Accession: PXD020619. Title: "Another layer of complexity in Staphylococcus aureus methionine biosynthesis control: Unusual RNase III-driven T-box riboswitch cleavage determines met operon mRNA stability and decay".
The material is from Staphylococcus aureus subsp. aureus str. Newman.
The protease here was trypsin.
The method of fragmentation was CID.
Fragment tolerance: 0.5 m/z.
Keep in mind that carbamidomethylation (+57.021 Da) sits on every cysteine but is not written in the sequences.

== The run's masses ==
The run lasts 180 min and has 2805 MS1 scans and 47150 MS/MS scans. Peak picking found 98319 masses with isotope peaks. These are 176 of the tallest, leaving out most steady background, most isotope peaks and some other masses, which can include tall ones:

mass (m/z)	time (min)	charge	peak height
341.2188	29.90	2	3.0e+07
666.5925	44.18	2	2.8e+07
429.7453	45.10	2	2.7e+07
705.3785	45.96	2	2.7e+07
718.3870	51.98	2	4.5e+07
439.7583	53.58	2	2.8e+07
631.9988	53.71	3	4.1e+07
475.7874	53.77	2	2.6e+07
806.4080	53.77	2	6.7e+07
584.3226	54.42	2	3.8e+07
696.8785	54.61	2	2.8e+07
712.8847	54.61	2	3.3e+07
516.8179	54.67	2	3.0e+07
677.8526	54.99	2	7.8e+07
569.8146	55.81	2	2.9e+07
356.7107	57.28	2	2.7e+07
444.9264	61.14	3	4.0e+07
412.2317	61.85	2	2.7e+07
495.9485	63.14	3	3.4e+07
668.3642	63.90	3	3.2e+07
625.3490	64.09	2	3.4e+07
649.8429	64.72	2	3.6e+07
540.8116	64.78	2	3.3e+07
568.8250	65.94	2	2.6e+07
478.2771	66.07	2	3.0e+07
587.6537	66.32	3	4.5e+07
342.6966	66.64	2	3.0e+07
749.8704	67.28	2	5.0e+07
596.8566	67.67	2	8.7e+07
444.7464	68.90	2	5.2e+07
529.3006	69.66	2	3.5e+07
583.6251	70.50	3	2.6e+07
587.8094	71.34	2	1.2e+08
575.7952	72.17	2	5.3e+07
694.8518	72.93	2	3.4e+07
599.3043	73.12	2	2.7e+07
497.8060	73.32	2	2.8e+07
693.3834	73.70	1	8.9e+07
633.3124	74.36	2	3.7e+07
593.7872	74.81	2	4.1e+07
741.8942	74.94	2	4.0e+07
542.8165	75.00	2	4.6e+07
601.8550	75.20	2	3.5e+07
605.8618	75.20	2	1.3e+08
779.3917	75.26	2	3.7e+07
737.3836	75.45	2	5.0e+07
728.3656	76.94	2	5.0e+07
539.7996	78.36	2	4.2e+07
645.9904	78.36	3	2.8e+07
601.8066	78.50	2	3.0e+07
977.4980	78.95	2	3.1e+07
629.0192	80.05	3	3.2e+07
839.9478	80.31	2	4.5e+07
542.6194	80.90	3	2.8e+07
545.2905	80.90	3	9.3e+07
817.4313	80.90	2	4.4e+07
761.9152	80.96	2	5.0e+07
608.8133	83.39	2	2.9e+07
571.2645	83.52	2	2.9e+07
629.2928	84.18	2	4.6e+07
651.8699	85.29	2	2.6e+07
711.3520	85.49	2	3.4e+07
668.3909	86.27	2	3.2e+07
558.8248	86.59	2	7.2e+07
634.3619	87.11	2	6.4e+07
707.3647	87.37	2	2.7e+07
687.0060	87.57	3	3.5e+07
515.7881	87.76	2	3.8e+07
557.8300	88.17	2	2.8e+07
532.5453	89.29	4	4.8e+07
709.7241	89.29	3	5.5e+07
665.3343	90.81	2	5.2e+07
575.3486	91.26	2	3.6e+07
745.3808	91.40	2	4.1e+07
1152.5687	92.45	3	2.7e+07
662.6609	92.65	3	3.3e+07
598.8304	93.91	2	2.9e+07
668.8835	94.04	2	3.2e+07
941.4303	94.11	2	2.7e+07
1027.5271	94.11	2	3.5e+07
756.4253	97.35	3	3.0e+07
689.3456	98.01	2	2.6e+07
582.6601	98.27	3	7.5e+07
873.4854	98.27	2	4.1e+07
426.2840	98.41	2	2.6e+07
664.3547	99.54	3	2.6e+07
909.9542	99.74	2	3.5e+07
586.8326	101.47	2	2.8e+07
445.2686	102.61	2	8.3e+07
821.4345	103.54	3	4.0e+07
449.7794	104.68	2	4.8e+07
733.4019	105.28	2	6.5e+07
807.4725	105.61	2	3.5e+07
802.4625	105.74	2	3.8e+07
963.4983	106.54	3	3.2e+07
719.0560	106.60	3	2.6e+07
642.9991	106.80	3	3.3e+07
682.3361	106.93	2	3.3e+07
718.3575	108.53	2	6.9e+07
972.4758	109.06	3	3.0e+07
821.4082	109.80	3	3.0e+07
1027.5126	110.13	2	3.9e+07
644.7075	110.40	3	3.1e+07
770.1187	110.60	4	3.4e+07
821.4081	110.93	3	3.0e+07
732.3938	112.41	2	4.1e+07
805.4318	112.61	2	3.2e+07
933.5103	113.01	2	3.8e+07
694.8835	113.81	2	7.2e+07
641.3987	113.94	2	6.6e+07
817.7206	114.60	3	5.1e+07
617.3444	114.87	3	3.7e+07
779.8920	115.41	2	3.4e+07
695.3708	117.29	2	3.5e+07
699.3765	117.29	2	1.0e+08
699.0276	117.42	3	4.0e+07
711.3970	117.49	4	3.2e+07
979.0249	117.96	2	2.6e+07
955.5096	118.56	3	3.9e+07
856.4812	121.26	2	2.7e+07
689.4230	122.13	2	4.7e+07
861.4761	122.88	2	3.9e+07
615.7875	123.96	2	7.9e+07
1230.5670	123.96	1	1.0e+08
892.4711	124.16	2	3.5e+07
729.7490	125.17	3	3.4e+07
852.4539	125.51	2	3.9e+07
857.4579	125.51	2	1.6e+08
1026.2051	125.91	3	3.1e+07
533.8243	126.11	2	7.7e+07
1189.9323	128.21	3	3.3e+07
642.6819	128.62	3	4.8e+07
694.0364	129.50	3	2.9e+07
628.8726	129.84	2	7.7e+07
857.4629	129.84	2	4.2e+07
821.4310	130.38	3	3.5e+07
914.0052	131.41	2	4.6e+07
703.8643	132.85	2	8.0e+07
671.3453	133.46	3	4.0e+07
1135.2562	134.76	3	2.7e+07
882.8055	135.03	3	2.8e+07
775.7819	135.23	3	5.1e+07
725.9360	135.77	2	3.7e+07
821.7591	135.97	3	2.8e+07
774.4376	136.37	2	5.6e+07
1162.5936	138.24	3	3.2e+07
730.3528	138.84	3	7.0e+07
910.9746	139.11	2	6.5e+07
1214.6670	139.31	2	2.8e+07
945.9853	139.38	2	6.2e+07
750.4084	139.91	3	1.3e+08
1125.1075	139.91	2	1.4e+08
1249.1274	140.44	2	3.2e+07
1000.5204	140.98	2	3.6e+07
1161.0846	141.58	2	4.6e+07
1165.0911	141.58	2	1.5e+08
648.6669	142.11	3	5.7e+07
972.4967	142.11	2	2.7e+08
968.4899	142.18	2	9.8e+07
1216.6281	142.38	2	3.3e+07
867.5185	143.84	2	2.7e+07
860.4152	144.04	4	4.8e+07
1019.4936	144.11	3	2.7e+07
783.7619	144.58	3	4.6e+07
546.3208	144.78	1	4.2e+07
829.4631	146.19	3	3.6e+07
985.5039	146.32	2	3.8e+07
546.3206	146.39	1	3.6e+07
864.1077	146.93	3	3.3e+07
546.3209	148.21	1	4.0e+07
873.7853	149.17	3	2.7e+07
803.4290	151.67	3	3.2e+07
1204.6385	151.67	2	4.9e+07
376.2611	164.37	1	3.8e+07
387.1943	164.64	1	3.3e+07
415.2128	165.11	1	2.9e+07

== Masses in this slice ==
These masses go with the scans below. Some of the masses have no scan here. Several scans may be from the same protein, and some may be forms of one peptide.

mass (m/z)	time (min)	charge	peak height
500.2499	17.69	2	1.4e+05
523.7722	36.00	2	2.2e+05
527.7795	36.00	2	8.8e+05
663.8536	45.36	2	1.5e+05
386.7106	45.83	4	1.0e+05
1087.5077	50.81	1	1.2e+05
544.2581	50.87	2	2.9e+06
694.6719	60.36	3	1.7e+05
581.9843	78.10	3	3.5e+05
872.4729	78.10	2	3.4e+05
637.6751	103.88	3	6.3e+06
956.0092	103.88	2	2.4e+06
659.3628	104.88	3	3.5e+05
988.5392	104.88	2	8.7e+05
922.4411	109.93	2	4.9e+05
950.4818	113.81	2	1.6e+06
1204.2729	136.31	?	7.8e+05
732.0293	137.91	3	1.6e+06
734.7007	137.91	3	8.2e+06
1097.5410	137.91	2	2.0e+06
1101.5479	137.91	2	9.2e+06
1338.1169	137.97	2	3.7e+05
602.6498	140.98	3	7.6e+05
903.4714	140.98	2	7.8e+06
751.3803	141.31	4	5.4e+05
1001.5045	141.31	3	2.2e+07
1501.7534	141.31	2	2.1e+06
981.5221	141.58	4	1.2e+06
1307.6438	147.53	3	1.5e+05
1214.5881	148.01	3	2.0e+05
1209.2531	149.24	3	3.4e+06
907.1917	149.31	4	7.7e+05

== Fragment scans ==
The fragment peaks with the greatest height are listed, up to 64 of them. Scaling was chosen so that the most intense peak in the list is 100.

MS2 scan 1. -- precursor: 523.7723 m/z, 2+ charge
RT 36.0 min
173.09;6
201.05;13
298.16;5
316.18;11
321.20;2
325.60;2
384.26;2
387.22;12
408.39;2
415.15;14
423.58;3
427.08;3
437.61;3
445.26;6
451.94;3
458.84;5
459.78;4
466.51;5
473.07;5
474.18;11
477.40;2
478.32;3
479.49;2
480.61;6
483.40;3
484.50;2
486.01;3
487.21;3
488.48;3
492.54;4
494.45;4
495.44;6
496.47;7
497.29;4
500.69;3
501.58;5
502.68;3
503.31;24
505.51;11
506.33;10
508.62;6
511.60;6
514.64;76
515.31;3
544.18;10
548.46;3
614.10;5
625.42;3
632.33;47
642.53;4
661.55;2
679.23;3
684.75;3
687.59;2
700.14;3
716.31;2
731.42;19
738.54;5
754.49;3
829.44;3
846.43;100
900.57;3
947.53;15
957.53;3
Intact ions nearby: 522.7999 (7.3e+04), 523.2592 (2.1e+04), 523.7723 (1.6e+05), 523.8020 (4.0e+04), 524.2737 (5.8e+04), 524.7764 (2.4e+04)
Candidate peptides:
#1 VTDVEGEVAK: 99%
Source protein: Phosphoenolpyruvate-protein phosphotransferase (ptsI, P51183)
Ion assignments:
m/z 173.09: a2
m/z 201.05: b2
m/z 298.16: b3-H2O
m/z 316.18: b3
m/z 387.22: a4
m/z 415.15: b4
m/z 474.18: y9++
m/z 503.31: y5
m/z 514.64: precursor-H2O++
m/z 544.18: b5
m/z 632.33: y6
m/z 731.42: y7
m/z 846.43: y8
m/z 900.57: b9
m/z 947.53: y9

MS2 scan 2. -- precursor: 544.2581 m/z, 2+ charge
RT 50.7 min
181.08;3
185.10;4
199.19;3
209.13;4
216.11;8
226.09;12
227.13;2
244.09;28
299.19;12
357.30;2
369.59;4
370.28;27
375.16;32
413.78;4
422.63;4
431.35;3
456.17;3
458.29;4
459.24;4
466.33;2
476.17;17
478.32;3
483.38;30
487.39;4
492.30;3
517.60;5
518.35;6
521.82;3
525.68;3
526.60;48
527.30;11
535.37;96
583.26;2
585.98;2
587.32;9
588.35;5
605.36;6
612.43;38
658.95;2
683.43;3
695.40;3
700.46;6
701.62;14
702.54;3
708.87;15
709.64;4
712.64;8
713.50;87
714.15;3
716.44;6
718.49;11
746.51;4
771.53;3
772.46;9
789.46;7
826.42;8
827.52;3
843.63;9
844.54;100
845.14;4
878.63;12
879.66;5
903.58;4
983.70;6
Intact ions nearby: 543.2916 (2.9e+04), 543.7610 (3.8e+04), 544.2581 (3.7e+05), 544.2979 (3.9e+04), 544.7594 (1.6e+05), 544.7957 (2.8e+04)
Candidate peptides:
#1 NEMTELANR[Label:13C(6)15N(4)]: 99%
Source protein: Phosphoenolpyruvate-protein phosphotransferase (ptsI, P51183)
Ion assignments:
m/z 216.11: a2
m/z 226.09: b2-H2O
m/z 244.09: b2
m/z 299.19: y2
m/z 370.28: y3
m/z 375.16: b3
m/z 458.29: b4-H2O
m/z 466.33: y4-NH3
m/z 476.17: b4
m/z 483.38: y4
m/z 535.37: precursor-H2O++
m/z 587.32: b5-H2O
m/z 605.36: b5
m/z 612.43: y5
m/z 695.40: y6-H2O
m/z 700.46: b6-H2O
m/z 713.50: y6
m/z 718.49: b6
m/z 772.46: b7-NH3
m/z 789.46: b7
m/z 826.42: y7-H2O
m/z 844.54: y7
m/z 903.58: b8

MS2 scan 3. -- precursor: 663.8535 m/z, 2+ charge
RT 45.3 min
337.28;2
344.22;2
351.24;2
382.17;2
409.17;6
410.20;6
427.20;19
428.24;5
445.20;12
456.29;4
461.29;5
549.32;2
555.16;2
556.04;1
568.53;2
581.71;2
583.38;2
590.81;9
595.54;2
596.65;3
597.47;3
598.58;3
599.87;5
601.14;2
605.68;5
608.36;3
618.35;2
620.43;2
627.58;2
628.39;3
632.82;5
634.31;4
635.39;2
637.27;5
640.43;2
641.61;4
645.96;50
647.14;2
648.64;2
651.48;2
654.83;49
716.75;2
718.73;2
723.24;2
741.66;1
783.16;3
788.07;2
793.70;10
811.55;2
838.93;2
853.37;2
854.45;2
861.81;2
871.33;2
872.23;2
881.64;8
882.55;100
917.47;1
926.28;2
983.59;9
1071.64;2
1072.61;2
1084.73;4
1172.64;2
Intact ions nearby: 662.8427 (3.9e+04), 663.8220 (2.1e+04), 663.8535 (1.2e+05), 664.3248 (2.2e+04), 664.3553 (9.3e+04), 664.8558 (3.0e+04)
Candidate peptides:
#1 GANTTPETVSLTK[Label:13C(6)15N(2)]: 99%
Source protein: UDP-N-acetylmuramoyl-L-alanyl-D-glutamate--L-lysine ligase (murE, P65479)
Ion assignments:
m/z 344.22: b4
m/z 427.20: b5-H2O
m/z 445.20: b5
m/z 456.29: y4
m/z 590.81: y11-H2O++
m/z 599.87: y11++
m/z 654.83: precursor-H2O++
m/z 853.37: b9-H2O
m/z 871.33: b9
m/z 882.55: y8
m/z 983.59: y9
m/z 1084.73: y10
m/z 1172.64: b12

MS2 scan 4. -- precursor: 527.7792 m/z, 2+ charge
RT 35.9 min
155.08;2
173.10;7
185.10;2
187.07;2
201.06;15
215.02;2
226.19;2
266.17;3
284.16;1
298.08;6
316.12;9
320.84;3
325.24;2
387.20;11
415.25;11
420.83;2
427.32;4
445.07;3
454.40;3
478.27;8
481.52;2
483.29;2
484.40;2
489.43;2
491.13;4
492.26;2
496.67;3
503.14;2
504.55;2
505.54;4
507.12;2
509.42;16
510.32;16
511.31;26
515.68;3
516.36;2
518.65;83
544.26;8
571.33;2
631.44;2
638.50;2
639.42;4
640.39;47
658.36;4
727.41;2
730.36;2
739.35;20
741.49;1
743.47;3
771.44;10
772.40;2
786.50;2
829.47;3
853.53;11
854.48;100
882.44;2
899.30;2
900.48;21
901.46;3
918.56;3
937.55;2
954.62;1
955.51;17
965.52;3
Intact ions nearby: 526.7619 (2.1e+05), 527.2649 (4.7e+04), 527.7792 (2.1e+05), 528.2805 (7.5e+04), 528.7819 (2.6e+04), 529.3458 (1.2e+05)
Compared with scan 1, the neutral mass is about 8.01 Da heavier. Recurring here: that scan's b2, b3, b4, b5 and b9. Moved by the same mass: that scan's y5 to 511.31, y6 to 640.39, y7 to 739.35, y8 to 854.48, y9 to 955.51.
Candidate peptides:
#1 VTDVEGEVAK[Label:13C(6)15N(2)]: 99%
Source protein: Phosphoenolpyruvate-protein phosphotransferase (ptsI, P51183)
Ion assignments:
m/z 173.10: a2
m/z 201.06: b2
m/z 226.19: y2
m/z 298.08: b3-H2O
m/z 316.12: b3
m/z 320.84: y6++
m/z 325.24: y3
m/z 387.20: a4
m/z 415.25: b4
m/z 454.40: y4
m/z 478.27: y9++
m/z 511.31: y5
m/z 516.36: a5
m/z 518.65: precursor-H2O++
m/z 544.26: b5
m/z 640.39: y6
m/z 730.36: b7
m/z 739.35: y7
m/z 829.47: b8
m/z 854.48: y8
m/z 900.48: b9
m/z 901.46: b9 13C
m/z 937.55: y9-H2O
m/z 955.51: y9

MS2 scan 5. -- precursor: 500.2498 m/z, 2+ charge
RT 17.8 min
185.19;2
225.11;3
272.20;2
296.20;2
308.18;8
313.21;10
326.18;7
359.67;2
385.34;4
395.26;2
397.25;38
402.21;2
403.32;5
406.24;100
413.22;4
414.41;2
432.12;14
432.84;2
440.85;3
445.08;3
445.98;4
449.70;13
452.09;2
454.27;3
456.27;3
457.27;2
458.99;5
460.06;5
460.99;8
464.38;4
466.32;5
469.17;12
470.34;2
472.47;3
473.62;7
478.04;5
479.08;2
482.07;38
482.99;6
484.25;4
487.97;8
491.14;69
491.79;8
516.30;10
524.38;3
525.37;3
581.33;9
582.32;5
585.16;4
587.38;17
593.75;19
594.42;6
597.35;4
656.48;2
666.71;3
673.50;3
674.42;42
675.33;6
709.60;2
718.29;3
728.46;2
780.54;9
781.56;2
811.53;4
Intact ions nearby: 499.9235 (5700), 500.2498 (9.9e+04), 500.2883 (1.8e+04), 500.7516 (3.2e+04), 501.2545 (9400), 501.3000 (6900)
Candidate peptides:
#1 TSHSAIMSR[Label:13C(6)15N(4)]: 99%
Source protein: Phosphoenolpyruvate-protein phosphotransferase (ptsI, P51183)
Ion assignments:
m/z 185.19: y1
m/z 272.20: y2
m/z 308.18: b3-H2O
m/z 326.18: b3
m/z 395.26: b4-H2O
m/z 397.25: y7-H2O++
m/z 403.32: y3
m/z 406.24: y7++
m/z 413.22: b4
m/z 449.70: y8++
m/z 456.27: a5
m/z 466.32: b5-H2O
m/z 484.25: b5
m/z 491.14: precursor-H2O++
m/z 516.30: y4
m/z 587.38: y5
m/z 597.35: b6
m/z 656.48: y6-H2O
m/z 674.42: y6
m/z 675.33: y6 13C
m/z 728.46: b7
m/z 811.53: y7

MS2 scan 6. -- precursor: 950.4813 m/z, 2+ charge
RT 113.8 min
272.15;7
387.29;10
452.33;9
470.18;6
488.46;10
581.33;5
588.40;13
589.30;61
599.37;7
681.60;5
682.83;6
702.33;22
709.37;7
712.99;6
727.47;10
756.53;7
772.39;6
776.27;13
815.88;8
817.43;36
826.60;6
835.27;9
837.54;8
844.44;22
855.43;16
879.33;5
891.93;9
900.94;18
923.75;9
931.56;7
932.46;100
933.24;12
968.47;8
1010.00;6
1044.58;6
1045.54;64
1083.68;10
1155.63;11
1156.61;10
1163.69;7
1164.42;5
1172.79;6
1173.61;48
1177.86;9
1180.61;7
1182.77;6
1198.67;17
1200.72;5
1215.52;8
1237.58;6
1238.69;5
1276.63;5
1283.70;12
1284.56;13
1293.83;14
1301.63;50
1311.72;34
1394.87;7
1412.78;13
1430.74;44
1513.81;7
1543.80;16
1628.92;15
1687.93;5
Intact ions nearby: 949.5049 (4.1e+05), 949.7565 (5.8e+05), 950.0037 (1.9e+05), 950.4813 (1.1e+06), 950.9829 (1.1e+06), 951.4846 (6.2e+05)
Candidate peptides:
#1 VLGSLEQQIDDITTDSR[Label:13C(6)15N(4)]: 99%
Source protein: UDP-N-acetylmuramoyl-L-alanyl-D-glutamate--L-lysine ligase (murE, P65479)
Ion assignments:
m/z 272.15: y2
m/z 387.29: y3
m/z 452.33: b5-H2O
m/z 488.46: y4
m/z 581.33: b6-H2O
m/z 589.30: y5
m/z 599.37: b6
m/z 702.33: y6
m/z 709.37: b7-H2O
m/z 727.47: b7
m/z 772.39: y13++
m/z 815.88: y14++
m/z 817.43: y7
m/z 837.54: b8-H2O
m/z 844.44: y15++
m/z 855.43: b8
m/z 891.93: y16-H2O++
m/z 900.94: y16++
m/z 932.46: y8
m/z 968.47: b9
m/z 1045.54: y9
m/z 1083.68: b10
m/z 1155.63: y10-H2O
m/z 1173.61: y10
m/z 1180.61: b11-H2O
m/z 1198.67: b11
m/z 1283.70: y11-H2O or a12
m/z 1284.56: y11-NH3
m/z 1293.83: b12-H2O
m/z 1301.63: y11
m/z 1311.72: b12
m/z 1394.87: b13-H2O
m/z 1412.78: b13
m/z 1430.74: y12
m/z 1513.81: b14
m/z 1543.80: y13
m/z 1628.92: b15

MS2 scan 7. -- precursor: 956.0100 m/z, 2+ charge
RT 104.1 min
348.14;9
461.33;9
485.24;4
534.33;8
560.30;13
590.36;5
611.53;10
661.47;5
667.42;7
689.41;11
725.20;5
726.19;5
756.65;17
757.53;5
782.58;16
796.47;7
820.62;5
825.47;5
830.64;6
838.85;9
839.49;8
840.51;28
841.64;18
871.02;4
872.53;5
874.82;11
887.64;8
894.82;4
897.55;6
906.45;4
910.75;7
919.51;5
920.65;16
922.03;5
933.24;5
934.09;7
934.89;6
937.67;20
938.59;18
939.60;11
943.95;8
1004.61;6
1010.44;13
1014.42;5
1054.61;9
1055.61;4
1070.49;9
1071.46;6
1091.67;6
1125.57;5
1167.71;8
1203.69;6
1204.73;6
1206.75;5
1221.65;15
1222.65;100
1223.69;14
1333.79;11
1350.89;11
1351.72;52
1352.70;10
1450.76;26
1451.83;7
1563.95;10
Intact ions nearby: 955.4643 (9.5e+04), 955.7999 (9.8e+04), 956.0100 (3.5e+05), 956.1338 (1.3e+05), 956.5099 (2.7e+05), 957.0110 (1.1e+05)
Candidate peptides:
#1 AYLLVEPDLTFDK[Label:13C(6)15N(2)]NEK[Label:13C(6)15N(2)]: 99%
Source protein: Phosphoenolpyruvate-protein phosphotransferase (ptsI, P51183)
Ion assignments:
m/z 348.14: b3
m/z 461.33: b4
m/z 534.33: y4
m/z 560.30: b5
m/z 661.47: a6
m/z 667.42: y11-H2O++
m/z 689.41: b6
m/z 782.58: y13++
m/z 796.47: y6
m/z 838.85: y14++
m/z 897.55: y7
m/z 920.65: y15++
m/z 1010.44: y8
m/z 1014.42: b9
m/z 1125.57: y9
m/z 1222.65: y10
m/z 1223.69: y10 13C
m/z 1351.72: y11
m/z 1352.70: y11 13C
m/z 1450.76: y12
m/z 1451.83: y12 13C
m/z 1563.95: y13

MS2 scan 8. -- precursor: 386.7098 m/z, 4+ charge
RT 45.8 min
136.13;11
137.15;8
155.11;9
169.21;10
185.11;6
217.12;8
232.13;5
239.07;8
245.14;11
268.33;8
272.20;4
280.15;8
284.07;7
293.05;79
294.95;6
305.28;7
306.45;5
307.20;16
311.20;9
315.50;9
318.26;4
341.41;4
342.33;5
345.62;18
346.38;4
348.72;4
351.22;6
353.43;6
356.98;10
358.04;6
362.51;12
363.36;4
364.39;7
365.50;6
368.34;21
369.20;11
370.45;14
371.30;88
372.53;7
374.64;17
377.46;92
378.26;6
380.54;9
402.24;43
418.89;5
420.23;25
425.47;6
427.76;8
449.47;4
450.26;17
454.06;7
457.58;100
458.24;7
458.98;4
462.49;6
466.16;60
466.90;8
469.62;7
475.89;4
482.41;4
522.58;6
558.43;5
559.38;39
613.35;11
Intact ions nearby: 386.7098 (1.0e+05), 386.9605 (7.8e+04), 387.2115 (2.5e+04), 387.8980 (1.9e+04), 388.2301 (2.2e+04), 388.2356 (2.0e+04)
Candidate peptides:
#1 GR[Label:13C(6)15N(4)]EPYQIMPGHIK[Label:13C(6)15N(2)]: 99%
Source protein: UDP-N-acetylmuramoyl-L-alanyl-D-glutamate--L-lysine ligase (murE, P65479)
Ion assignments:
m/z 136.13: Y immonium
m/z 155.11: y1
m/z 268.33: y2
m/z 307.20: b5++
m/z 345.62: y6++
m/z 371.30: b6++
m/z 402.24: y7++
m/z 450.26: b4
m/z 466.16: y8++
m/z 559.38: y5
m/z 613.35: b5

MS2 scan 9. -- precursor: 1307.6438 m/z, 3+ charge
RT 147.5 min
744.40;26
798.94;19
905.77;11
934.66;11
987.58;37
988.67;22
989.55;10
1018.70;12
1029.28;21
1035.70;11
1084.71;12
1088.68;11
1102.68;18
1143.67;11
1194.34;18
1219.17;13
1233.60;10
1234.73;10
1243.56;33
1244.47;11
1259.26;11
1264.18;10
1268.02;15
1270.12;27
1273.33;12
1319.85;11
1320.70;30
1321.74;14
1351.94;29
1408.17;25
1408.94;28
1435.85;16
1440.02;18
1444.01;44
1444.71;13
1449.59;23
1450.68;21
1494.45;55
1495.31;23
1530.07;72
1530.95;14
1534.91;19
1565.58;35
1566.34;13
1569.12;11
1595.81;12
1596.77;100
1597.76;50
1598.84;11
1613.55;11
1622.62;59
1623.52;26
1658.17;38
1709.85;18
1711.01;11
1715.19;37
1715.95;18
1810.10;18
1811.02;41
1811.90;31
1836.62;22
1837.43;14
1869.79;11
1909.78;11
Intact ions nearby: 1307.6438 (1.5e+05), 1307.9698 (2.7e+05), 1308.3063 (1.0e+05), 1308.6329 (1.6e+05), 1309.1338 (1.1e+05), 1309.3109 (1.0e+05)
Candidate peptides:
#1 IK[Label:13C(6)15N(2)]NENANAATALTDVTTQFVTIFESMDNEYMK[Label:13C(6)15N(2)]ER[Label:13C(6)15N(4)]: 90%
Source protein: Phosphoenolpyruvate-protein phosphotransferase (ptsI, P51183)
Ion assignments:
m/z 744.40: y5
m/z 798.94: y12++
m/z 934.66: b9
m/z 987.58: y7
m/z 988.67: y7 13C
m/z 1029.28: y16++
m/z 1035.70: b10
m/z 1088.68: b11-H2O
m/z 1102.68: y8
m/z 1143.67: y18++ or y30+++
m/z 1194.34: y19++
m/z 1233.60: y9
m/z 1243.56: y20++
m/z 1320.70: y10 or b13
m/z 1351.94: y22++
m/z 1408.17: y23++
m/z 1435.85: b14
m/z 1444.01: y24++
m/z 1449.59: y11
m/z 1450.68: y11 13C
m/z 1494.45: y25++
m/z 1530.07: y26++
m/z 1534.91: b15
m/z 1565.58: y27++
m/z 1596.77: y12
m/z 1597.76: y12 13C
m/z 1622.62: y28++
m/z 1658.17: y29++
m/z 1709.85: y13
m/z 1711.01: y13 13C
m/z 1715.19: y30++
m/z 1811.02: y14
m/z 1811.90: y14 13C
m/z 1836.62: y32++
m/z 1909.78: y15

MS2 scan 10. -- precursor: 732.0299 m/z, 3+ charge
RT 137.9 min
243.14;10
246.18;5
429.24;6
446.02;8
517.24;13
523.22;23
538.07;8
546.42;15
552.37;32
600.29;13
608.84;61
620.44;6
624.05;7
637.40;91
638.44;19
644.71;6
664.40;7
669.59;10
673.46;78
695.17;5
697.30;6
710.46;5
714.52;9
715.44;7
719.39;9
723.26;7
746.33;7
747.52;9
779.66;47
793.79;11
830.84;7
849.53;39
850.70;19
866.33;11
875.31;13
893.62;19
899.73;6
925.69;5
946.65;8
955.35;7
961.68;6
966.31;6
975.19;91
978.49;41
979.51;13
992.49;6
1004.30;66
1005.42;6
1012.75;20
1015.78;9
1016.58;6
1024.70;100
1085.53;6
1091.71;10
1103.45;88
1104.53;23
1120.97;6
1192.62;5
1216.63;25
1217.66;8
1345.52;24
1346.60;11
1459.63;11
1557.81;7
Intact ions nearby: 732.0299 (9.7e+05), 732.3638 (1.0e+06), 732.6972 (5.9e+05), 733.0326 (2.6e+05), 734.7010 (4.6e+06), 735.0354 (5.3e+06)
Candidate peptides:
#1 AVDCATQEEVIELVNNYVK: 99%
Source protein: Phosphoenolpyruvate-protein phosphotransferase (ptsI, P51183)
Ion assignments:
m/z 246.18: y2
m/z 446.02: b4
m/z 517.24: b5
m/z 523.22: y4
m/z 546.42: y9++
m/z 552.37: b10++
m/z 608.84: b11++
m/z 637.40: y5
m/z 638.44: y5 13C
m/z 664.40: b12-H2O++
m/z 673.46: b12++
m/z 719.39: y6-NH3
m/z 746.33: b7
m/z 779.66: b14++
m/z 849.53: y7
m/z 850.70: y7 13C
m/z 866.33: y15-H2O++ or y15-NH3++
m/z 875.31: b8
m/z 893.62: b16++
m/z 975.19: b17++
m/z 978.49: y8
m/z 979.51: y8 13C
m/z 1004.30: b9
m/z 1005.42: b9 13C
m/z 1012.75: y17++
m/z 1015.78: b18-H2O++
m/z 1024.70: b18++
m/z 1085.53: b10-H2O
m/z 1091.71: y9
m/z 1103.45: b10
m/z 1104.53: b10 13C
m/z 1216.63: b11
m/z 1217.66: b11 13C
m/z 1345.52: b12
m/z 1346.60: b12 13C
m/z 1557.81: b14

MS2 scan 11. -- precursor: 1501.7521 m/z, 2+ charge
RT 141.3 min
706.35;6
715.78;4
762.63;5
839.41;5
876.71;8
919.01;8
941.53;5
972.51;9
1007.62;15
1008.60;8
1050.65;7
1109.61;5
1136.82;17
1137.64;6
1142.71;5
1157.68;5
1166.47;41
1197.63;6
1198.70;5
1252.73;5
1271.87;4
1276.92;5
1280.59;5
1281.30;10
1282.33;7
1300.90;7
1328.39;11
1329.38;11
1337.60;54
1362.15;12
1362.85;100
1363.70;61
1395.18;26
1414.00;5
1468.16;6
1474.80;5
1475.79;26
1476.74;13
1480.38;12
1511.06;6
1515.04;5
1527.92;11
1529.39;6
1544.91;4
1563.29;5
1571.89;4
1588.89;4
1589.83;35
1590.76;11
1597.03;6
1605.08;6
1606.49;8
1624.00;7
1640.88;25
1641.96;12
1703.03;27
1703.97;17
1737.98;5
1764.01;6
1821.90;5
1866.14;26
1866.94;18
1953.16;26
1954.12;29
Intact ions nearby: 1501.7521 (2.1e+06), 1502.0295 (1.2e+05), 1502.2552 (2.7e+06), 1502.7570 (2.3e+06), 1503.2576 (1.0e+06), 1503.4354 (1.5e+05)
Candidate peptides:
#1 TLDIGGDK[Label:13C(6)15N(2)]ELSYLNLPEEMNPFLGYR[Label:13C(6)15N(4)]: 99%
Source protein: Phosphoenolpyruvate-protein phosphotransferase (ptsI, P51183)
Ion assignments:
m/z 762.63: y6
m/z 876.71: y7
m/z 1007.62: y8
m/z 1008.60: y8 13C
m/z 1050.65: b10
m/z 1109.61: a11
m/z 1136.82: y9
m/z 1166.47: y19++
m/z 1300.90: b12
m/z 1328.39: b24++ or y23-H2O++
m/z 1337.60: y23++
m/z 1362.85: y11
m/z 1363.70: y11 13C
m/z 1395.18: y24++
m/z 1414.00: b13
m/z 1475.79: y12
m/z 1476.74: y12 13C
m/z 1511.06: b14-NH3
m/z 1527.92: b14
m/z 1571.89: y13-H2O
m/z 1589.83: y13
m/z 1590.76: y13 13C
m/z 1624.00: b15-NH3
m/z 1640.88: b15
m/z 1641.96: b15 13C
m/z 1703.03: y14
m/z 1703.97: y14 13C
m/z 1737.98: b16
m/z 1866.14: y15
m/z 1953.16: y16
m/z 1954.12: y16 13C

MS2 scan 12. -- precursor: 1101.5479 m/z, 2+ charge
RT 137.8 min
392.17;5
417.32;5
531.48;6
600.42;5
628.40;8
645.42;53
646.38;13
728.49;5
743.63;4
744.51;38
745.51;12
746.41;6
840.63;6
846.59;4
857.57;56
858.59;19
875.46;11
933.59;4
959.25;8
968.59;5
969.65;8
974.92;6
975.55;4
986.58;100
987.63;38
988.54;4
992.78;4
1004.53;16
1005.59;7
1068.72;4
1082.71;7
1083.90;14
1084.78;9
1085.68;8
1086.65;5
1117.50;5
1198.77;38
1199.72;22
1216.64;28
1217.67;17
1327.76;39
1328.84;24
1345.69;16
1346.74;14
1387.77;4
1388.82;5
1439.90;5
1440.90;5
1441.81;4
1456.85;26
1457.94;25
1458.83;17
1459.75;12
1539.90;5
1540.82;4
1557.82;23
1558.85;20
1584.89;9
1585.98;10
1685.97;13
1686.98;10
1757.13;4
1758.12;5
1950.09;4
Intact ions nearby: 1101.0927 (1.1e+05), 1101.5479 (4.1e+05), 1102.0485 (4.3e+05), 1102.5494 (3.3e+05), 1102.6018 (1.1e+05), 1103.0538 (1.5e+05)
Against scan 10, this peptide measures about 8.01 Da heavier. Shared peaks include scan 10's b7, b8, b9, b11, b12 and b14. Shifted by that mass: that scan's y4 to 531.48, y5 to 645.42, y7 to 857.57, y8 to 986.58.
Candidate peptides:
#1 AVDCATQEEVIELVNNYVK[Label:13C(6)15N(2)]: 99%
Source protein: Phosphoenolpyruvate-protein phosphotransferase (ptsI, P51183)
Ion assignments:
m/z 417.32: y3
m/z 531.48: y4
m/z 628.40: y5-NH3
m/z 645.42: y5
m/z 646.38: y5 13C
m/z 728.49: b7-H2O
m/z 744.51: y6
m/z 745.51: y6 13C
m/z 746.41: b7
m/z 840.63: y7-NH3
m/z 857.57: y7
m/z 858.59: y7 13C
m/z 875.46: b8
m/z 959.25: y16++
m/z 968.59: y8-H2O
m/z 969.65: y8-NH3
m/z 986.58: y8
m/z 987.63: y8 13C
m/z 1004.53: b9
m/z 1005.59: b9 13C
m/z 1082.71: y9-NH3
m/z 1198.77: y10
m/z 1199.72: y10 13C
m/z 1216.64: b11
m/z 1217.67: b11 13C
m/z 1327.76: y11
m/z 1328.84: y11 13C
m/z 1345.69: b12
m/z 1346.74: b12 13C
m/z 1439.90: y12-NH3
m/z 1456.85: y12
m/z 1457.94: y12 13C
m/z 1539.90: b14-H2O
m/z 1557.82: b14
m/z 1558.85: b14 13C
m/z 1584.89: y13
m/z 1585.98: y13 13C
m/z 1685.97: y14
m/z 1686.98: y14 13C
m/z 1757.13: y15
m/z 1758.12: y15 13C

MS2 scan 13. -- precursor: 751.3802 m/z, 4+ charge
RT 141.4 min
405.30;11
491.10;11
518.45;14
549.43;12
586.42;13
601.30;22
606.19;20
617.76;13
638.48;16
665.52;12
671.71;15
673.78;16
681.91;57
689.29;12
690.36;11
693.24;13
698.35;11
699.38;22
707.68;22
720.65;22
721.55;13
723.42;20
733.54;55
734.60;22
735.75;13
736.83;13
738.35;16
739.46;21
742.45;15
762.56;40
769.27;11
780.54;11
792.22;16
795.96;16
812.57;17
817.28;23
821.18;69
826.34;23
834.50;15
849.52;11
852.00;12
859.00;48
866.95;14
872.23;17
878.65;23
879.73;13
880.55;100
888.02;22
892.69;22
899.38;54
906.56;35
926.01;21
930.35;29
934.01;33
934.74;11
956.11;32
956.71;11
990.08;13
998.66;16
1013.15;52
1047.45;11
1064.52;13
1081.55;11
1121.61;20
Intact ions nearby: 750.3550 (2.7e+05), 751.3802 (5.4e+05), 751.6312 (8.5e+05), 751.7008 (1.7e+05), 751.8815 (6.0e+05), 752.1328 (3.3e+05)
Candidate peptides:
#1 TLDIGGDK[Label:13C(6)15N(2)]ELSYLNLPEEMNPFLGYR[Label:13C(6)15N(4)]: 90%
Source protein: Phosphoenolpyruvate-protein phosphotransferase (ptsI, P51183)
Ion assignments:
m/z 405.30: y3
m/z 518.45: y4
m/z 665.52: y5
m/z 681.91: y11++
m/z 707.68: b13++
m/z 762.56: y6
m/z 821.18: b15++
m/z 852.00: y14++
m/z 998.66: b18++

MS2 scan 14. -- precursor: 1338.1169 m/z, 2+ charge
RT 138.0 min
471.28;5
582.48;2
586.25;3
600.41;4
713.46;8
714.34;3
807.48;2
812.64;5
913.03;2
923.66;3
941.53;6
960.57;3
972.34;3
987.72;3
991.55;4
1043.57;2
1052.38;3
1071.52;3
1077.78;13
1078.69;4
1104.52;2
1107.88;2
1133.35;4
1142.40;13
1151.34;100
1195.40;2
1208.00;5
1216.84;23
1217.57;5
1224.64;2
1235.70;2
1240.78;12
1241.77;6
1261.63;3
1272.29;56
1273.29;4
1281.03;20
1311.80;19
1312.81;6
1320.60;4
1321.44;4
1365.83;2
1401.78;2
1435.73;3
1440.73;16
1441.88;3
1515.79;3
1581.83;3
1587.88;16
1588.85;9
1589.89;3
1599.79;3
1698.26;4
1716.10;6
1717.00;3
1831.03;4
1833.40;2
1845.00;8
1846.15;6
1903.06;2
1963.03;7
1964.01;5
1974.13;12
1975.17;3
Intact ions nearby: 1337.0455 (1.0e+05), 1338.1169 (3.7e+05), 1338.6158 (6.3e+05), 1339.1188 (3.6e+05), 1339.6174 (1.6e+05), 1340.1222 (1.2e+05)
Candidate peptides:
#1 DQMPTEEEQFEAYK[Label:13C(6)15N(2)]EVLEAMGGK[Label:13C(6)15N(2)]: 99%
Source protein: Phosphoenolpyruvate-protein phosphotransferase (ptsI, P51183)
Ion assignments:
m/z 471.28: y5
m/z 582.48: y6-H2O
m/z 600.41: y6
m/z 713.46: y7
m/z 714.34: y7 13C
m/z 812.64: y8
m/z 941.53: y9
m/z 960.57: b8
m/z 987.72: y17++
m/z 1052.38: y18++
m/z 1071.52: b9-NH3
m/z 1077.78: y10
m/z 1078.69: y10 13C
m/z 1142.40: y20-H2O++
m/z 1151.34: y20++
m/z 1216.84: y21++
m/z 1217.57: b10-H2O
m/z 1235.70: b10
m/z 1240.78: y11
m/z 1241.77: y11 13C
m/z 1281.03: y22++
m/z 1311.80: y12
m/z 1312.81: y12 13C
m/z 1435.73: b12
m/z 1440.73: y13
m/z 1441.88: y13 13C
m/z 1581.83: b13-NH3
m/z 1587.88: y14
m/z 1588.85: y14 13C
m/z 1716.10: y15
m/z 1717.00: y15 13C
m/z 1845.00: y16
m/z 1846.15: y16 13C
m/z 1963.03: b16
m/z 1964.01: b16 13C
m/z 1974.13: y17
m/z 1975.17: y17 13C

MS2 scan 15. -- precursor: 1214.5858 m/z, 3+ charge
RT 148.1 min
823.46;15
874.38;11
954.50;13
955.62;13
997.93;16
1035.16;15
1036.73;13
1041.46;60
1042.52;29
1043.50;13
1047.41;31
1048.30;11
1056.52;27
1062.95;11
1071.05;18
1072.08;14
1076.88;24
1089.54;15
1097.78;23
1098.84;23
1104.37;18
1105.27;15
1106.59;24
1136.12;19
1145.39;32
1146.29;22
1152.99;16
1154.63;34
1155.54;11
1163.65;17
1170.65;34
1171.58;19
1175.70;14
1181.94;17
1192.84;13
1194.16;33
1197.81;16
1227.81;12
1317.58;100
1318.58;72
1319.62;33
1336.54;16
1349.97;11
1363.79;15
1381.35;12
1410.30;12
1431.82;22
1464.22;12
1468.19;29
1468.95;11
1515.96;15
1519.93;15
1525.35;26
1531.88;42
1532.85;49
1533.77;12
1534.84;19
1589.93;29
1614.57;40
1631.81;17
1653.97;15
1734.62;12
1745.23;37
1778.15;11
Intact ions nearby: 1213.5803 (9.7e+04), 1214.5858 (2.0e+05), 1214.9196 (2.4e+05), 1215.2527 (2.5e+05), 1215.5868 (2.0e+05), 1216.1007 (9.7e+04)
Compared with scan 9, the neutral mass is about 279.17 Da lighter. Recurring here: scan 9's b15. Moved by the same mass: that scan's y8 to 823.46 (y6 here), y9 to 954.50 (y7 here), y11 to 1170.65 (y9 here), y12 to 1317.58 (y10 here), y14 to 1531.88 (y12 here).
Candidate peptides:
#1 IK[Label:13C(6)15N(2)]NENANAATALTDVTTQFVTIFESMDNEYM[Oxidation]K[Label:13C(6)15N(2)]: 75%
#2 IK[Label:13C(6)15N(2)]NENANAATALTDVTTQFVTIFESM[Oxidation]DNEYMK[Label:13C(6)15N(2)]: 10%
Positional isomers that this scan does not fully resolve.
Source protein: Phosphoenolpyruvate-protein phosphotransferase (ptsI, P51183)
Ion assignments (best match):
m/z 823.46: y6
m/z 954.50: y7
m/z 1041.46: y8
m/z 1042.52: y8 13C
m/z 1089.54: b11-NH3
m/z 1097.78: b21-H2O++
m/z 1104.37: y18++
m/z 1106.59: b11 or b21++
m/z 1170.65: y9
m/z 1171.58: y9 13C
m/z 1227.81: b23-H2O++
m/z 1317.58: y10
m/z 1318.58: y10 13C
m/z 1381.35: y24-H2O++
m/z 1410.30: b26++
m/z 1515.96: b28-H2O++
m/z 1531.88: y12
m/z 1532.85: y12 13C
m/z 1534.84: b15

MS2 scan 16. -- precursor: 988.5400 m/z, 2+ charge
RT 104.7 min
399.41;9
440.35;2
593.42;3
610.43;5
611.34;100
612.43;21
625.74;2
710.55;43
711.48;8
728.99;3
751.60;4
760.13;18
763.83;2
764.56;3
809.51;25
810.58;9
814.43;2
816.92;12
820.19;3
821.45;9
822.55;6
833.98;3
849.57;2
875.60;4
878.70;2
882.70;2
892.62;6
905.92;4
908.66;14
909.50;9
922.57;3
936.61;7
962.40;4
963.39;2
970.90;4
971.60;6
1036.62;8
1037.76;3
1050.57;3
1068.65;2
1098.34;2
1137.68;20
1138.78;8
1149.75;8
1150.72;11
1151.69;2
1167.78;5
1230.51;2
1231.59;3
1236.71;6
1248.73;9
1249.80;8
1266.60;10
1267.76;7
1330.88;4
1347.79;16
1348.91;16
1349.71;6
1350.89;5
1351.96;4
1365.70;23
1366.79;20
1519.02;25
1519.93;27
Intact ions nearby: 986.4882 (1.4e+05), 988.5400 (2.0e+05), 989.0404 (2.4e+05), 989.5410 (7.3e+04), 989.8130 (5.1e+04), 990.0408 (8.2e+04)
Candidate peptides:
#1 EQSLPANVTQVVVPDTLR[Label:13C(6)15N(4)]: 99%
Source protein: UDP-N-acetylmuramoyl-L-alanyl-D-glutamate--L-lysine ligase (murE, P65479)
Ion assignments:
m/z 399.41: y3
m/z 440.35: b4-H2O
m/z 593.42: y5-H2O
m/z 611.34: y5
m/z 612.43: y5 13C
m/z 710.55: y6
m/z 711.48: y6 13C
m/z 760.13: y14++
m/z 809.51: y7
m/z 810.58: y7 13C
m/z 816.92: y15++
m/z 821.45: b8-H2O
m/z 908.66: y8
m/z 909.50: y8 13C
m/z 922.57: b9-H2O
m/z 1036.62: y9
m/z 1037.76: y9 13C
m/z 1050.57: b10-H2O
m/z 1068.65: b10
m/z 1137.68: y10
m/z 1138.78: y10 13C
m/z 1149.75: b11-H2O
m/z 1150.72: b11-NH3
m/z 1151.69: b11-NH3 13C
m/z 1167.78: b11
m/z 1236.71: y11
m/z 1248.73: b12-H2O
m/z 1249.80: b12-H2O 13C
m/z 1266.60: b12
m/z 1267.76: b12 13C
m/z 1347.79: b13-H2O
m/z 1348.91: b13-NH3
m/z 1349.71: b13-NH3 13C
m/z 1365.70: b13
m/z 1366.79: b13 13C
m/z 1519.02: y14
m/z 1519.93: y14 13C

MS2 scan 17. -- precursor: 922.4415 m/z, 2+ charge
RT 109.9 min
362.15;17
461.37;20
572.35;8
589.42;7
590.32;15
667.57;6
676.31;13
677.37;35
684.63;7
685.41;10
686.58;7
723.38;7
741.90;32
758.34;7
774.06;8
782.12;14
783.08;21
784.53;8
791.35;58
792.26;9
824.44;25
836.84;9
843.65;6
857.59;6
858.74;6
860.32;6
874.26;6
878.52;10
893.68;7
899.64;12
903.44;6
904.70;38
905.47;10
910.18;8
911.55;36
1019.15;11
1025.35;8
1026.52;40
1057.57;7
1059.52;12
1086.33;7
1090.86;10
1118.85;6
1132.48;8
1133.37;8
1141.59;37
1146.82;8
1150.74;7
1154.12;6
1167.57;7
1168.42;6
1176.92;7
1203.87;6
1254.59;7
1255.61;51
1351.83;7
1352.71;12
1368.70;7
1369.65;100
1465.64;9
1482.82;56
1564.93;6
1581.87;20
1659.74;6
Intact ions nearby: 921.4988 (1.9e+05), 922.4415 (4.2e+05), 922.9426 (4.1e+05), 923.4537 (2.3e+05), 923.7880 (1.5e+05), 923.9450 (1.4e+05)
Candidate peptides:
#1 YVVLNNDDSFSEYLR[Label:13C(6)15N(4)]: 99%
Source protein: UDP-N-acetylmuramoyl-L-alanyl-D-glutamate--L-lysine ligase (murE, P65479)
Ion assignments:
m/z 362.15: b3
m/z 461.37: y3
m/z 572.35: b5-NH3 or y4-H2O
m/z 589.42: b5
m/z 590.32: y4
m/z 676.31: y11-H2O++
m/z 677.37: y5
m/z 685.41: b6-H2O
m/z 741.90: y12++
m/z 791.35: y13++
m/z 824.44: y6
m/z 911.55: y7
m/z 1026.52: y8
m/z 1141.59: y9
m/z 1167.57: b10
m/z 1168.42: b10 13C
m/z 1254.59: b11
m/z 1255.61: y10
m/z 1352.71: y11-NH3
m/z 1369.65: y11
m/z 1465.64: y12-NH3
m/z 1482.82: y12
m/z 1581.87: y13
m/z 1659.74: b14

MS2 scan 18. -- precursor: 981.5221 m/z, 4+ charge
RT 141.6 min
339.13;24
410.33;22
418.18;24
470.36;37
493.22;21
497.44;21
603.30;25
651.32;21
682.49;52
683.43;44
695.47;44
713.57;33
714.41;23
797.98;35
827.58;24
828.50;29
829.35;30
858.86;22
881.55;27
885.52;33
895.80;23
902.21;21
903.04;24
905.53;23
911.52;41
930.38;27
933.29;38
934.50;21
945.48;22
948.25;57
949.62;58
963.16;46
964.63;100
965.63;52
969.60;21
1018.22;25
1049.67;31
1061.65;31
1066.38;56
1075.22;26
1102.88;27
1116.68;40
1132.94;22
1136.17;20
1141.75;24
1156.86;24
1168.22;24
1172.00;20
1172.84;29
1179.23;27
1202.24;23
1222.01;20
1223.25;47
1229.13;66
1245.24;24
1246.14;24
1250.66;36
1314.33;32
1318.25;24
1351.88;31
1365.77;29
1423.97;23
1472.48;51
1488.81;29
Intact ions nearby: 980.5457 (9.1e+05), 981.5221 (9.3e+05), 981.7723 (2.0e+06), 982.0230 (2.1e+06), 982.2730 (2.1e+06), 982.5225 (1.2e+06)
Candidate peptides:
#1 VLSHILGVELPNPSMIDESVVIVGNDLTPSDTAQLNK[Label:13C(6)15N(2)]: 80%
Source protein: Phosphoenolpyruvate-protein phosphotransferase (ptsI, P51183), if the peptide is right
Ion assignments:
m/z 410.33: b8++
m/z 493.22: y4-NH3
m/z 682.49: y6
m/z 1061.65: b10
m/z 1066.38: b20++
m/z 1172.00: b22++
m/z 1222.01: b23++
m/z 1250.66: b24++
m/z 1351.88: b13-H2O

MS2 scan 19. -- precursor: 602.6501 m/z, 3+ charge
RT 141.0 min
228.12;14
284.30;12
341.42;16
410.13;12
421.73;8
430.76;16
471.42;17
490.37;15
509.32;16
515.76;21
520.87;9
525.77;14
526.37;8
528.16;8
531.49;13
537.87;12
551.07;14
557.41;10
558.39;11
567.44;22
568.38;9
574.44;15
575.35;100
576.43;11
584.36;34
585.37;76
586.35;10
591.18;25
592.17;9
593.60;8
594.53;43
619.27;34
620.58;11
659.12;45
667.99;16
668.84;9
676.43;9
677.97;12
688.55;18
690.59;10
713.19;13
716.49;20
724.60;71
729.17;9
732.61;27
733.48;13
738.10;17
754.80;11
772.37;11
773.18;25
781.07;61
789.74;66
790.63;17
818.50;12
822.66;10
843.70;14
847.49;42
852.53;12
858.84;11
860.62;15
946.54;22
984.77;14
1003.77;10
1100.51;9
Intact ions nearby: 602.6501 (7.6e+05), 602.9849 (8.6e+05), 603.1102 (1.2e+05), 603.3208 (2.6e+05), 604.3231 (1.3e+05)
Candidate peptides:
#1 LNIMFPMVATINEFR[Label:13C(6)15N(4)]: 99%
Source protein: Phosphoenolpyruvate-protein phosphotransferase (ptsI, P51183)
Ion assignments:
m/z 228.12: b2
m/z 341.42: b3
m/z 430.76: y7++
m/z 509.32: b9++
m/z 551.07: b10-H2O++
m/z 557.41: y4-H2O
m/z 575.35: y4
m/z 576.43: y4 13C
m/z 594.53: y10++
m/z 619.27: b5
m/z 659.12: y11-H2O++
m/z 667.99: y11++
m/z 688.55: y5
m/z 716.49: b6
m/z 724.60: y12-H2O++
m/z 729.17: b13-H2O++
m/z 738.10: b13++
m/z 789.74: y13++ or y6
m/z 860.62: y7
m/z 946.54: b8

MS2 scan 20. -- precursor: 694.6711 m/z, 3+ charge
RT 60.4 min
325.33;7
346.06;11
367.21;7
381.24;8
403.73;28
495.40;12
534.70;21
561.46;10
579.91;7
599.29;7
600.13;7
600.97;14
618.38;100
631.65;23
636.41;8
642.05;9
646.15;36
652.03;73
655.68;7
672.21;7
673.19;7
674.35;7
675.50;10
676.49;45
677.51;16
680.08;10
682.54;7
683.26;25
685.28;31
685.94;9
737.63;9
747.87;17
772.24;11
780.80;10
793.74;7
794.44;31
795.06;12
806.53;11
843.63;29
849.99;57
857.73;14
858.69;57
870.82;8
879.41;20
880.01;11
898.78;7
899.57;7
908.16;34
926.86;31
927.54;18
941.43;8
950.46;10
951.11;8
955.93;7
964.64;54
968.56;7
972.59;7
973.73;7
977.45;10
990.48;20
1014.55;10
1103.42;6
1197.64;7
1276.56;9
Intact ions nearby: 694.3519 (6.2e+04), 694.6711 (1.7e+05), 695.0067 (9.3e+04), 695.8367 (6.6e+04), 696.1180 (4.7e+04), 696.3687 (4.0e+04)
Candidate peptides:
#1 GATHQNYIEFDDR[Label:13C(6)15N(4)]AEGIK[Label:13C(6)15N(2)]: 99%
Source protein: UDP-N-acetylmuramoyl-L-alanyl-D-glutamate--L-lysine ligase (murE, P65479)
Ion assignments:
m/z 325.33: y3
m/z 367.21: b4
m/z 403.73: y7++
m/z 495.40: b5
m/z 534.70: y9++
m/z 599.29: y10++
m/z 618.38: y15+++
m/z 652.03: y16+++
m/z 674.35: y6-NH3
m/z 737.63: y12++
m/z 772.24: b7
m/z 794.44: y13++
m/z 806.53: y7
m/z 858.69: y14++
m/z 879.41: b15++
m/z 908.16: b16++
m/z 926.86: y15++
m/z 964.64: b17++
m/z 968.56: y16-H2O++
m/z 977.45: y16++
m/z 1014.55: b9
m/z 1197.64: y10
m/z 1276.56: b11

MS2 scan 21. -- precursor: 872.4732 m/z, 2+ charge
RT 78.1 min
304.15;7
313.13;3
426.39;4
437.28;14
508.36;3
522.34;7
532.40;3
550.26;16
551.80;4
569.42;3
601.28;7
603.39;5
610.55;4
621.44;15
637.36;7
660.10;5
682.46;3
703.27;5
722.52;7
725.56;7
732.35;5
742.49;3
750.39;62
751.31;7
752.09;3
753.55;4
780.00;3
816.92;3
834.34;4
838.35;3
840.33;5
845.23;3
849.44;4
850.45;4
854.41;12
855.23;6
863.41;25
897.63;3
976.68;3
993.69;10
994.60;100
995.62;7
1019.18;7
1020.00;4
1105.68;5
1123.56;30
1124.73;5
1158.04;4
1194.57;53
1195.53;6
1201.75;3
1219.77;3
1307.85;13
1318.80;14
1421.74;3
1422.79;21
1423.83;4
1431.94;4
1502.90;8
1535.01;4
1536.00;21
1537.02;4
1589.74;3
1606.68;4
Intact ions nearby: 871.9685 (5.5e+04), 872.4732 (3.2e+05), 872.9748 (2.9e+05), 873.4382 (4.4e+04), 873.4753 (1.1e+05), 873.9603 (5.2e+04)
Candidate peptides:
#1 HAIDIAEPGDTVVLASK[Label:13C(6)15N(2)]: 99%
Source protein: UDP-N-acetylmuramoyl-L-alanyl-D-glutamate--L-lysine ligase (murE, P65479)
Ion assignments:
m/z 304.15: b3-H2O
m/z 313.13: y3
m/z 426.39: y4
m/z 437.28: b4
m/z 508.36: y5-NH3
m/z 522.34: a5
m/z 532.40: b5-H2O
m/z 550.26: b5
m/z 603.39: b6-H2O
m/z 621.44: b6
m/z 722.52: a7
m/z 725.56: y7
m/z 732.35: b7-H2O
m/z 750.39: b7
m/z 751.31: b7 13C
m/z 863.41: precursor-H2O++
m/z 897.63: y9
m/z 976.68: y10-H2O
m/z 994.60: y10
m/z 995.62: y10 13C
m/z 1105.68: y11-H2O
m/z 1123.56: y11
m/z 1124.73: y11 13C
m/z 1194.57: y12
m/z 1195.53: y12 13C
m/z 1201.75: b12-H2O
m/z 1219.77: b12
m/z 1307.85: y13
m/z 1318.80: b13
m/z 1422.79: y14
m/z 1423.83: y14 13C
m/z 1431.94: b14
m/z 1502.90: b15
m/z 1536.00: y15
m/z 1537.02: y15 13C

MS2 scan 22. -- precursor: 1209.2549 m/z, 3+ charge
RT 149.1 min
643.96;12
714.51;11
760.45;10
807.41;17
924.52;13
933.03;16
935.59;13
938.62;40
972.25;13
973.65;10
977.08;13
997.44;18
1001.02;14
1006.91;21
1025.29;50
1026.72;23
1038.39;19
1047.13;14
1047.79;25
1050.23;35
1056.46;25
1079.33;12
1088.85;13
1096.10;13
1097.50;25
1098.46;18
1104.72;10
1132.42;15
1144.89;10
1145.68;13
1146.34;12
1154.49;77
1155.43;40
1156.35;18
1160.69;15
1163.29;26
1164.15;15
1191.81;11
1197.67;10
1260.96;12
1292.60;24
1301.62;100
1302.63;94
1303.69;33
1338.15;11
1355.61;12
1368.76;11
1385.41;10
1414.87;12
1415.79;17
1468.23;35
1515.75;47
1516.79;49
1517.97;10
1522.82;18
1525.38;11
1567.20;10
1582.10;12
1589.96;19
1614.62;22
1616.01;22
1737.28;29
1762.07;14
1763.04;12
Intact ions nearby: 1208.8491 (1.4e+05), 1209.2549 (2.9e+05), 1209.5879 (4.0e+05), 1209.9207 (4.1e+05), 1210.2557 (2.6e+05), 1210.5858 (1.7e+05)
Compared with scan 9, this peptide measures about 295.17 Da lighter. Moved by the same mass: that scan's y8 to 807.41 (y6 here), y9 to 938.62 (y7 here), y11 to 1154.49 (y9 here), y12 to 1301.62 (y10 here), y13 to 1414.87 (y11 here).
Candidate peptides:
#1 IK[Label:13C(6)15N(2)]NENANAATALTDVTTQFVTIFESMDNEYMK[Label:13C(6)15N(2)]: 90%
Source protein: Phosphoenolpyruvate-protein phosphotransferase (ptsI, P51183)
Ion assignments:
m/z 807.41: y6
m/z 933.03: b18++
m/z 938.62: y7
m/z 1006.91: b19++
m/z 1025.29: y8
m/z 1056.46: b20++
m/z 1096.10: y18++
m/z 1154.49: y9
m/z 1155.43: y9 13C
m/z 1163.29: b22++
m/z 1260.96: y21++
m/z 1301.62: y10
m/z 1302.63: y10 13C
m/z 1414.87: y11
m/z 1515.75: y12
m/z 1516.79: b15-H2O
m/z 1517.97: b15-H2O 13C
m/z 1567.20: y28++
m/z 1614.62: y13
m/z 1762.07: y14
m/z 1763.04: y14 13C

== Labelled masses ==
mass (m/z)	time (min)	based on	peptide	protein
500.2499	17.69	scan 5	TSHSAIMSR[Label:13C(6)15N(4)]	ptsI
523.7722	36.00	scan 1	VTDVEGEVAK	ptsI
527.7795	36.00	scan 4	VTDVEGEVAK[Label:13C(6)15N(2)]	ptsI
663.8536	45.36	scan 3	GANTTPETVSLTK[Label:13C(6)15N(2)]	murE
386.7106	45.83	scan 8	GR[Label:13C(6)15N(4)]EPYQIMPGHIK[Label:13C(6)15N(2)]	murE
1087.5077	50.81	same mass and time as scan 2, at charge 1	NEMTELANR[Label:13C(6)15N(4)]	ptsI
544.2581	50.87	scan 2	NEMTELANR[Label:13C(6)15N(4)]	ptsI
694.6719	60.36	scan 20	GATHQNYIEFDDR[Label:13C(6)15N(4)]AEGIK[Label:13C(6)15N(2)]	murE
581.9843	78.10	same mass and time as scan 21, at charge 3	HAIDIAEPGDTVVLASK[Label:13C(6)15N(2)]	murE
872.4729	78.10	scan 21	HAIDIAEPGDTVVLASK[Label:13C(6)15N(2)]	murE
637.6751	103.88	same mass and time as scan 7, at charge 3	AYLLVEPDLTFDK[Label:13C(6)15N(2)]NEK[Label:13C(6)15N(2)]	ptsI
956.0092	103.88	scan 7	AYLLVEPDLTFDK[Label:13C(6)15N(2)]NEK[Label:13C(6)15N(2)]	ptsI
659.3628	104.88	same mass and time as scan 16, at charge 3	EQSLPANVTQVVVPDTLR[Label:13C(6)15N(4)]	murE
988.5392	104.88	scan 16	EQSLPANVTQVVVPDTLR[Label:13C(6)15N(4)]	murE
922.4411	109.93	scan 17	YVVLNNDDSFSEYLR[Label:13C(6)15N(4)]	murE
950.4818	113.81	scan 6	VLGSLEQQIDDITTDSR[Label:13C(6)15N(4)]	murE
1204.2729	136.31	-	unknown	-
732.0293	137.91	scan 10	AVDCATQEEVIELVNNYVK	ptsI
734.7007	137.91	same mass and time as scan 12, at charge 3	AVDCATQEEVIELVNNYVK[Label:13C(6)15N(2)]	ptsI
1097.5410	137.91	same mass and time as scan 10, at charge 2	AVDCATQEEVIELVNNYVK	ptsI
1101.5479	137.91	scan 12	AVDCATQEEVIELVNNYVK[Label:13C(6)15N(2)]	ptsI
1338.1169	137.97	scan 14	DQMPTEEEQFEAYK[Label:13C(6)15N(2)]EVLEAMGGK[Label:13C(6)15N(2)]	ptsI
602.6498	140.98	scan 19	LNIMFPMVATINEFR[Label:13C(6)15N(4)]	ptsI
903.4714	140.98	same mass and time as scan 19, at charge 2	LNIMFPMVATINEFR[Label:13C(6)15N(4)]	ptsI
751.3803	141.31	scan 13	TLDIGGDK[Label:13C(6)15N(2)]ELSYLNLPEEMNPFLGYR[Label:13C(6)15N(4)]	ptsI
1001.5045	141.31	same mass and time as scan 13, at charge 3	TLDIGGDK[Label:13C(6)15N(2)]ELSYLNLPEEMNPFLGYR[Label:13C(6)15N(4)]	ptsI
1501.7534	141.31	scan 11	TLDIGGDK[Label:13C(6)15N(2)]ELSYLNLPEEMNPFLGYR[Label:13C(6)15N(4)]	ptsI
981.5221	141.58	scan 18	VLSHILGVELPNPSMIDESVVIVGNDLTPSDTAQLNK[Label:13C(6)15N(2)] (uncertain)	ptsI, if the peptide is right
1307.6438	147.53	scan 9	IK[Label:13C(6)15N(2)]NENANAATALTDVTTQFVTIFESMDNEYMK[Label:13C(6)15N(2)]ER[Label:13C(6)15N(4)]	ptsI
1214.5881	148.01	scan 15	IK[Label:13C(6)15N(2)]NENANAATALTDVTTQFVTIFESMDNEYM[Oxidation]K[Label:13C(6)15N(2)] (site uncertain)	ptsI
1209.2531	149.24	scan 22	IK[Label:13C(6)15N(2)]NENANAATALTDVTTQFVTIFESMDNEYMK[Label:13C(6)15N(2)]	ptsI
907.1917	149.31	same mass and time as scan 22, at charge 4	IK[Label:13C(6)15N(2)]NENANAATALTDVTTQFVTIFESMDNEYMK[Label:13C(6)15N(2)]	ptsI

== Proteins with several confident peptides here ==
- Scans 1, 2, 4, 5, 7, 9, 10, 11, 12, 13, 14, 15, 19 and 22: 10 peptides of Phosphoenolpyruvate-protein phosphotransferase (ptsI, P51183). These scans cover residues 19-44, 95-128, 189-197, 307-329, 335-360, 388-402 and 545-572 of its 572 residues. Scan 18 may belong here too.
- Scans 3, 6, 8, 16, 17, 20 and 21: 7 peptides of UDP-N-acetylmuramoyl-L-alanyl-D-glutamate--L-lysine ligase (murE, P65479). These scans cover residues 15-31, 69-86, 149-161, 235-249 and 423-470 of its 494 residues.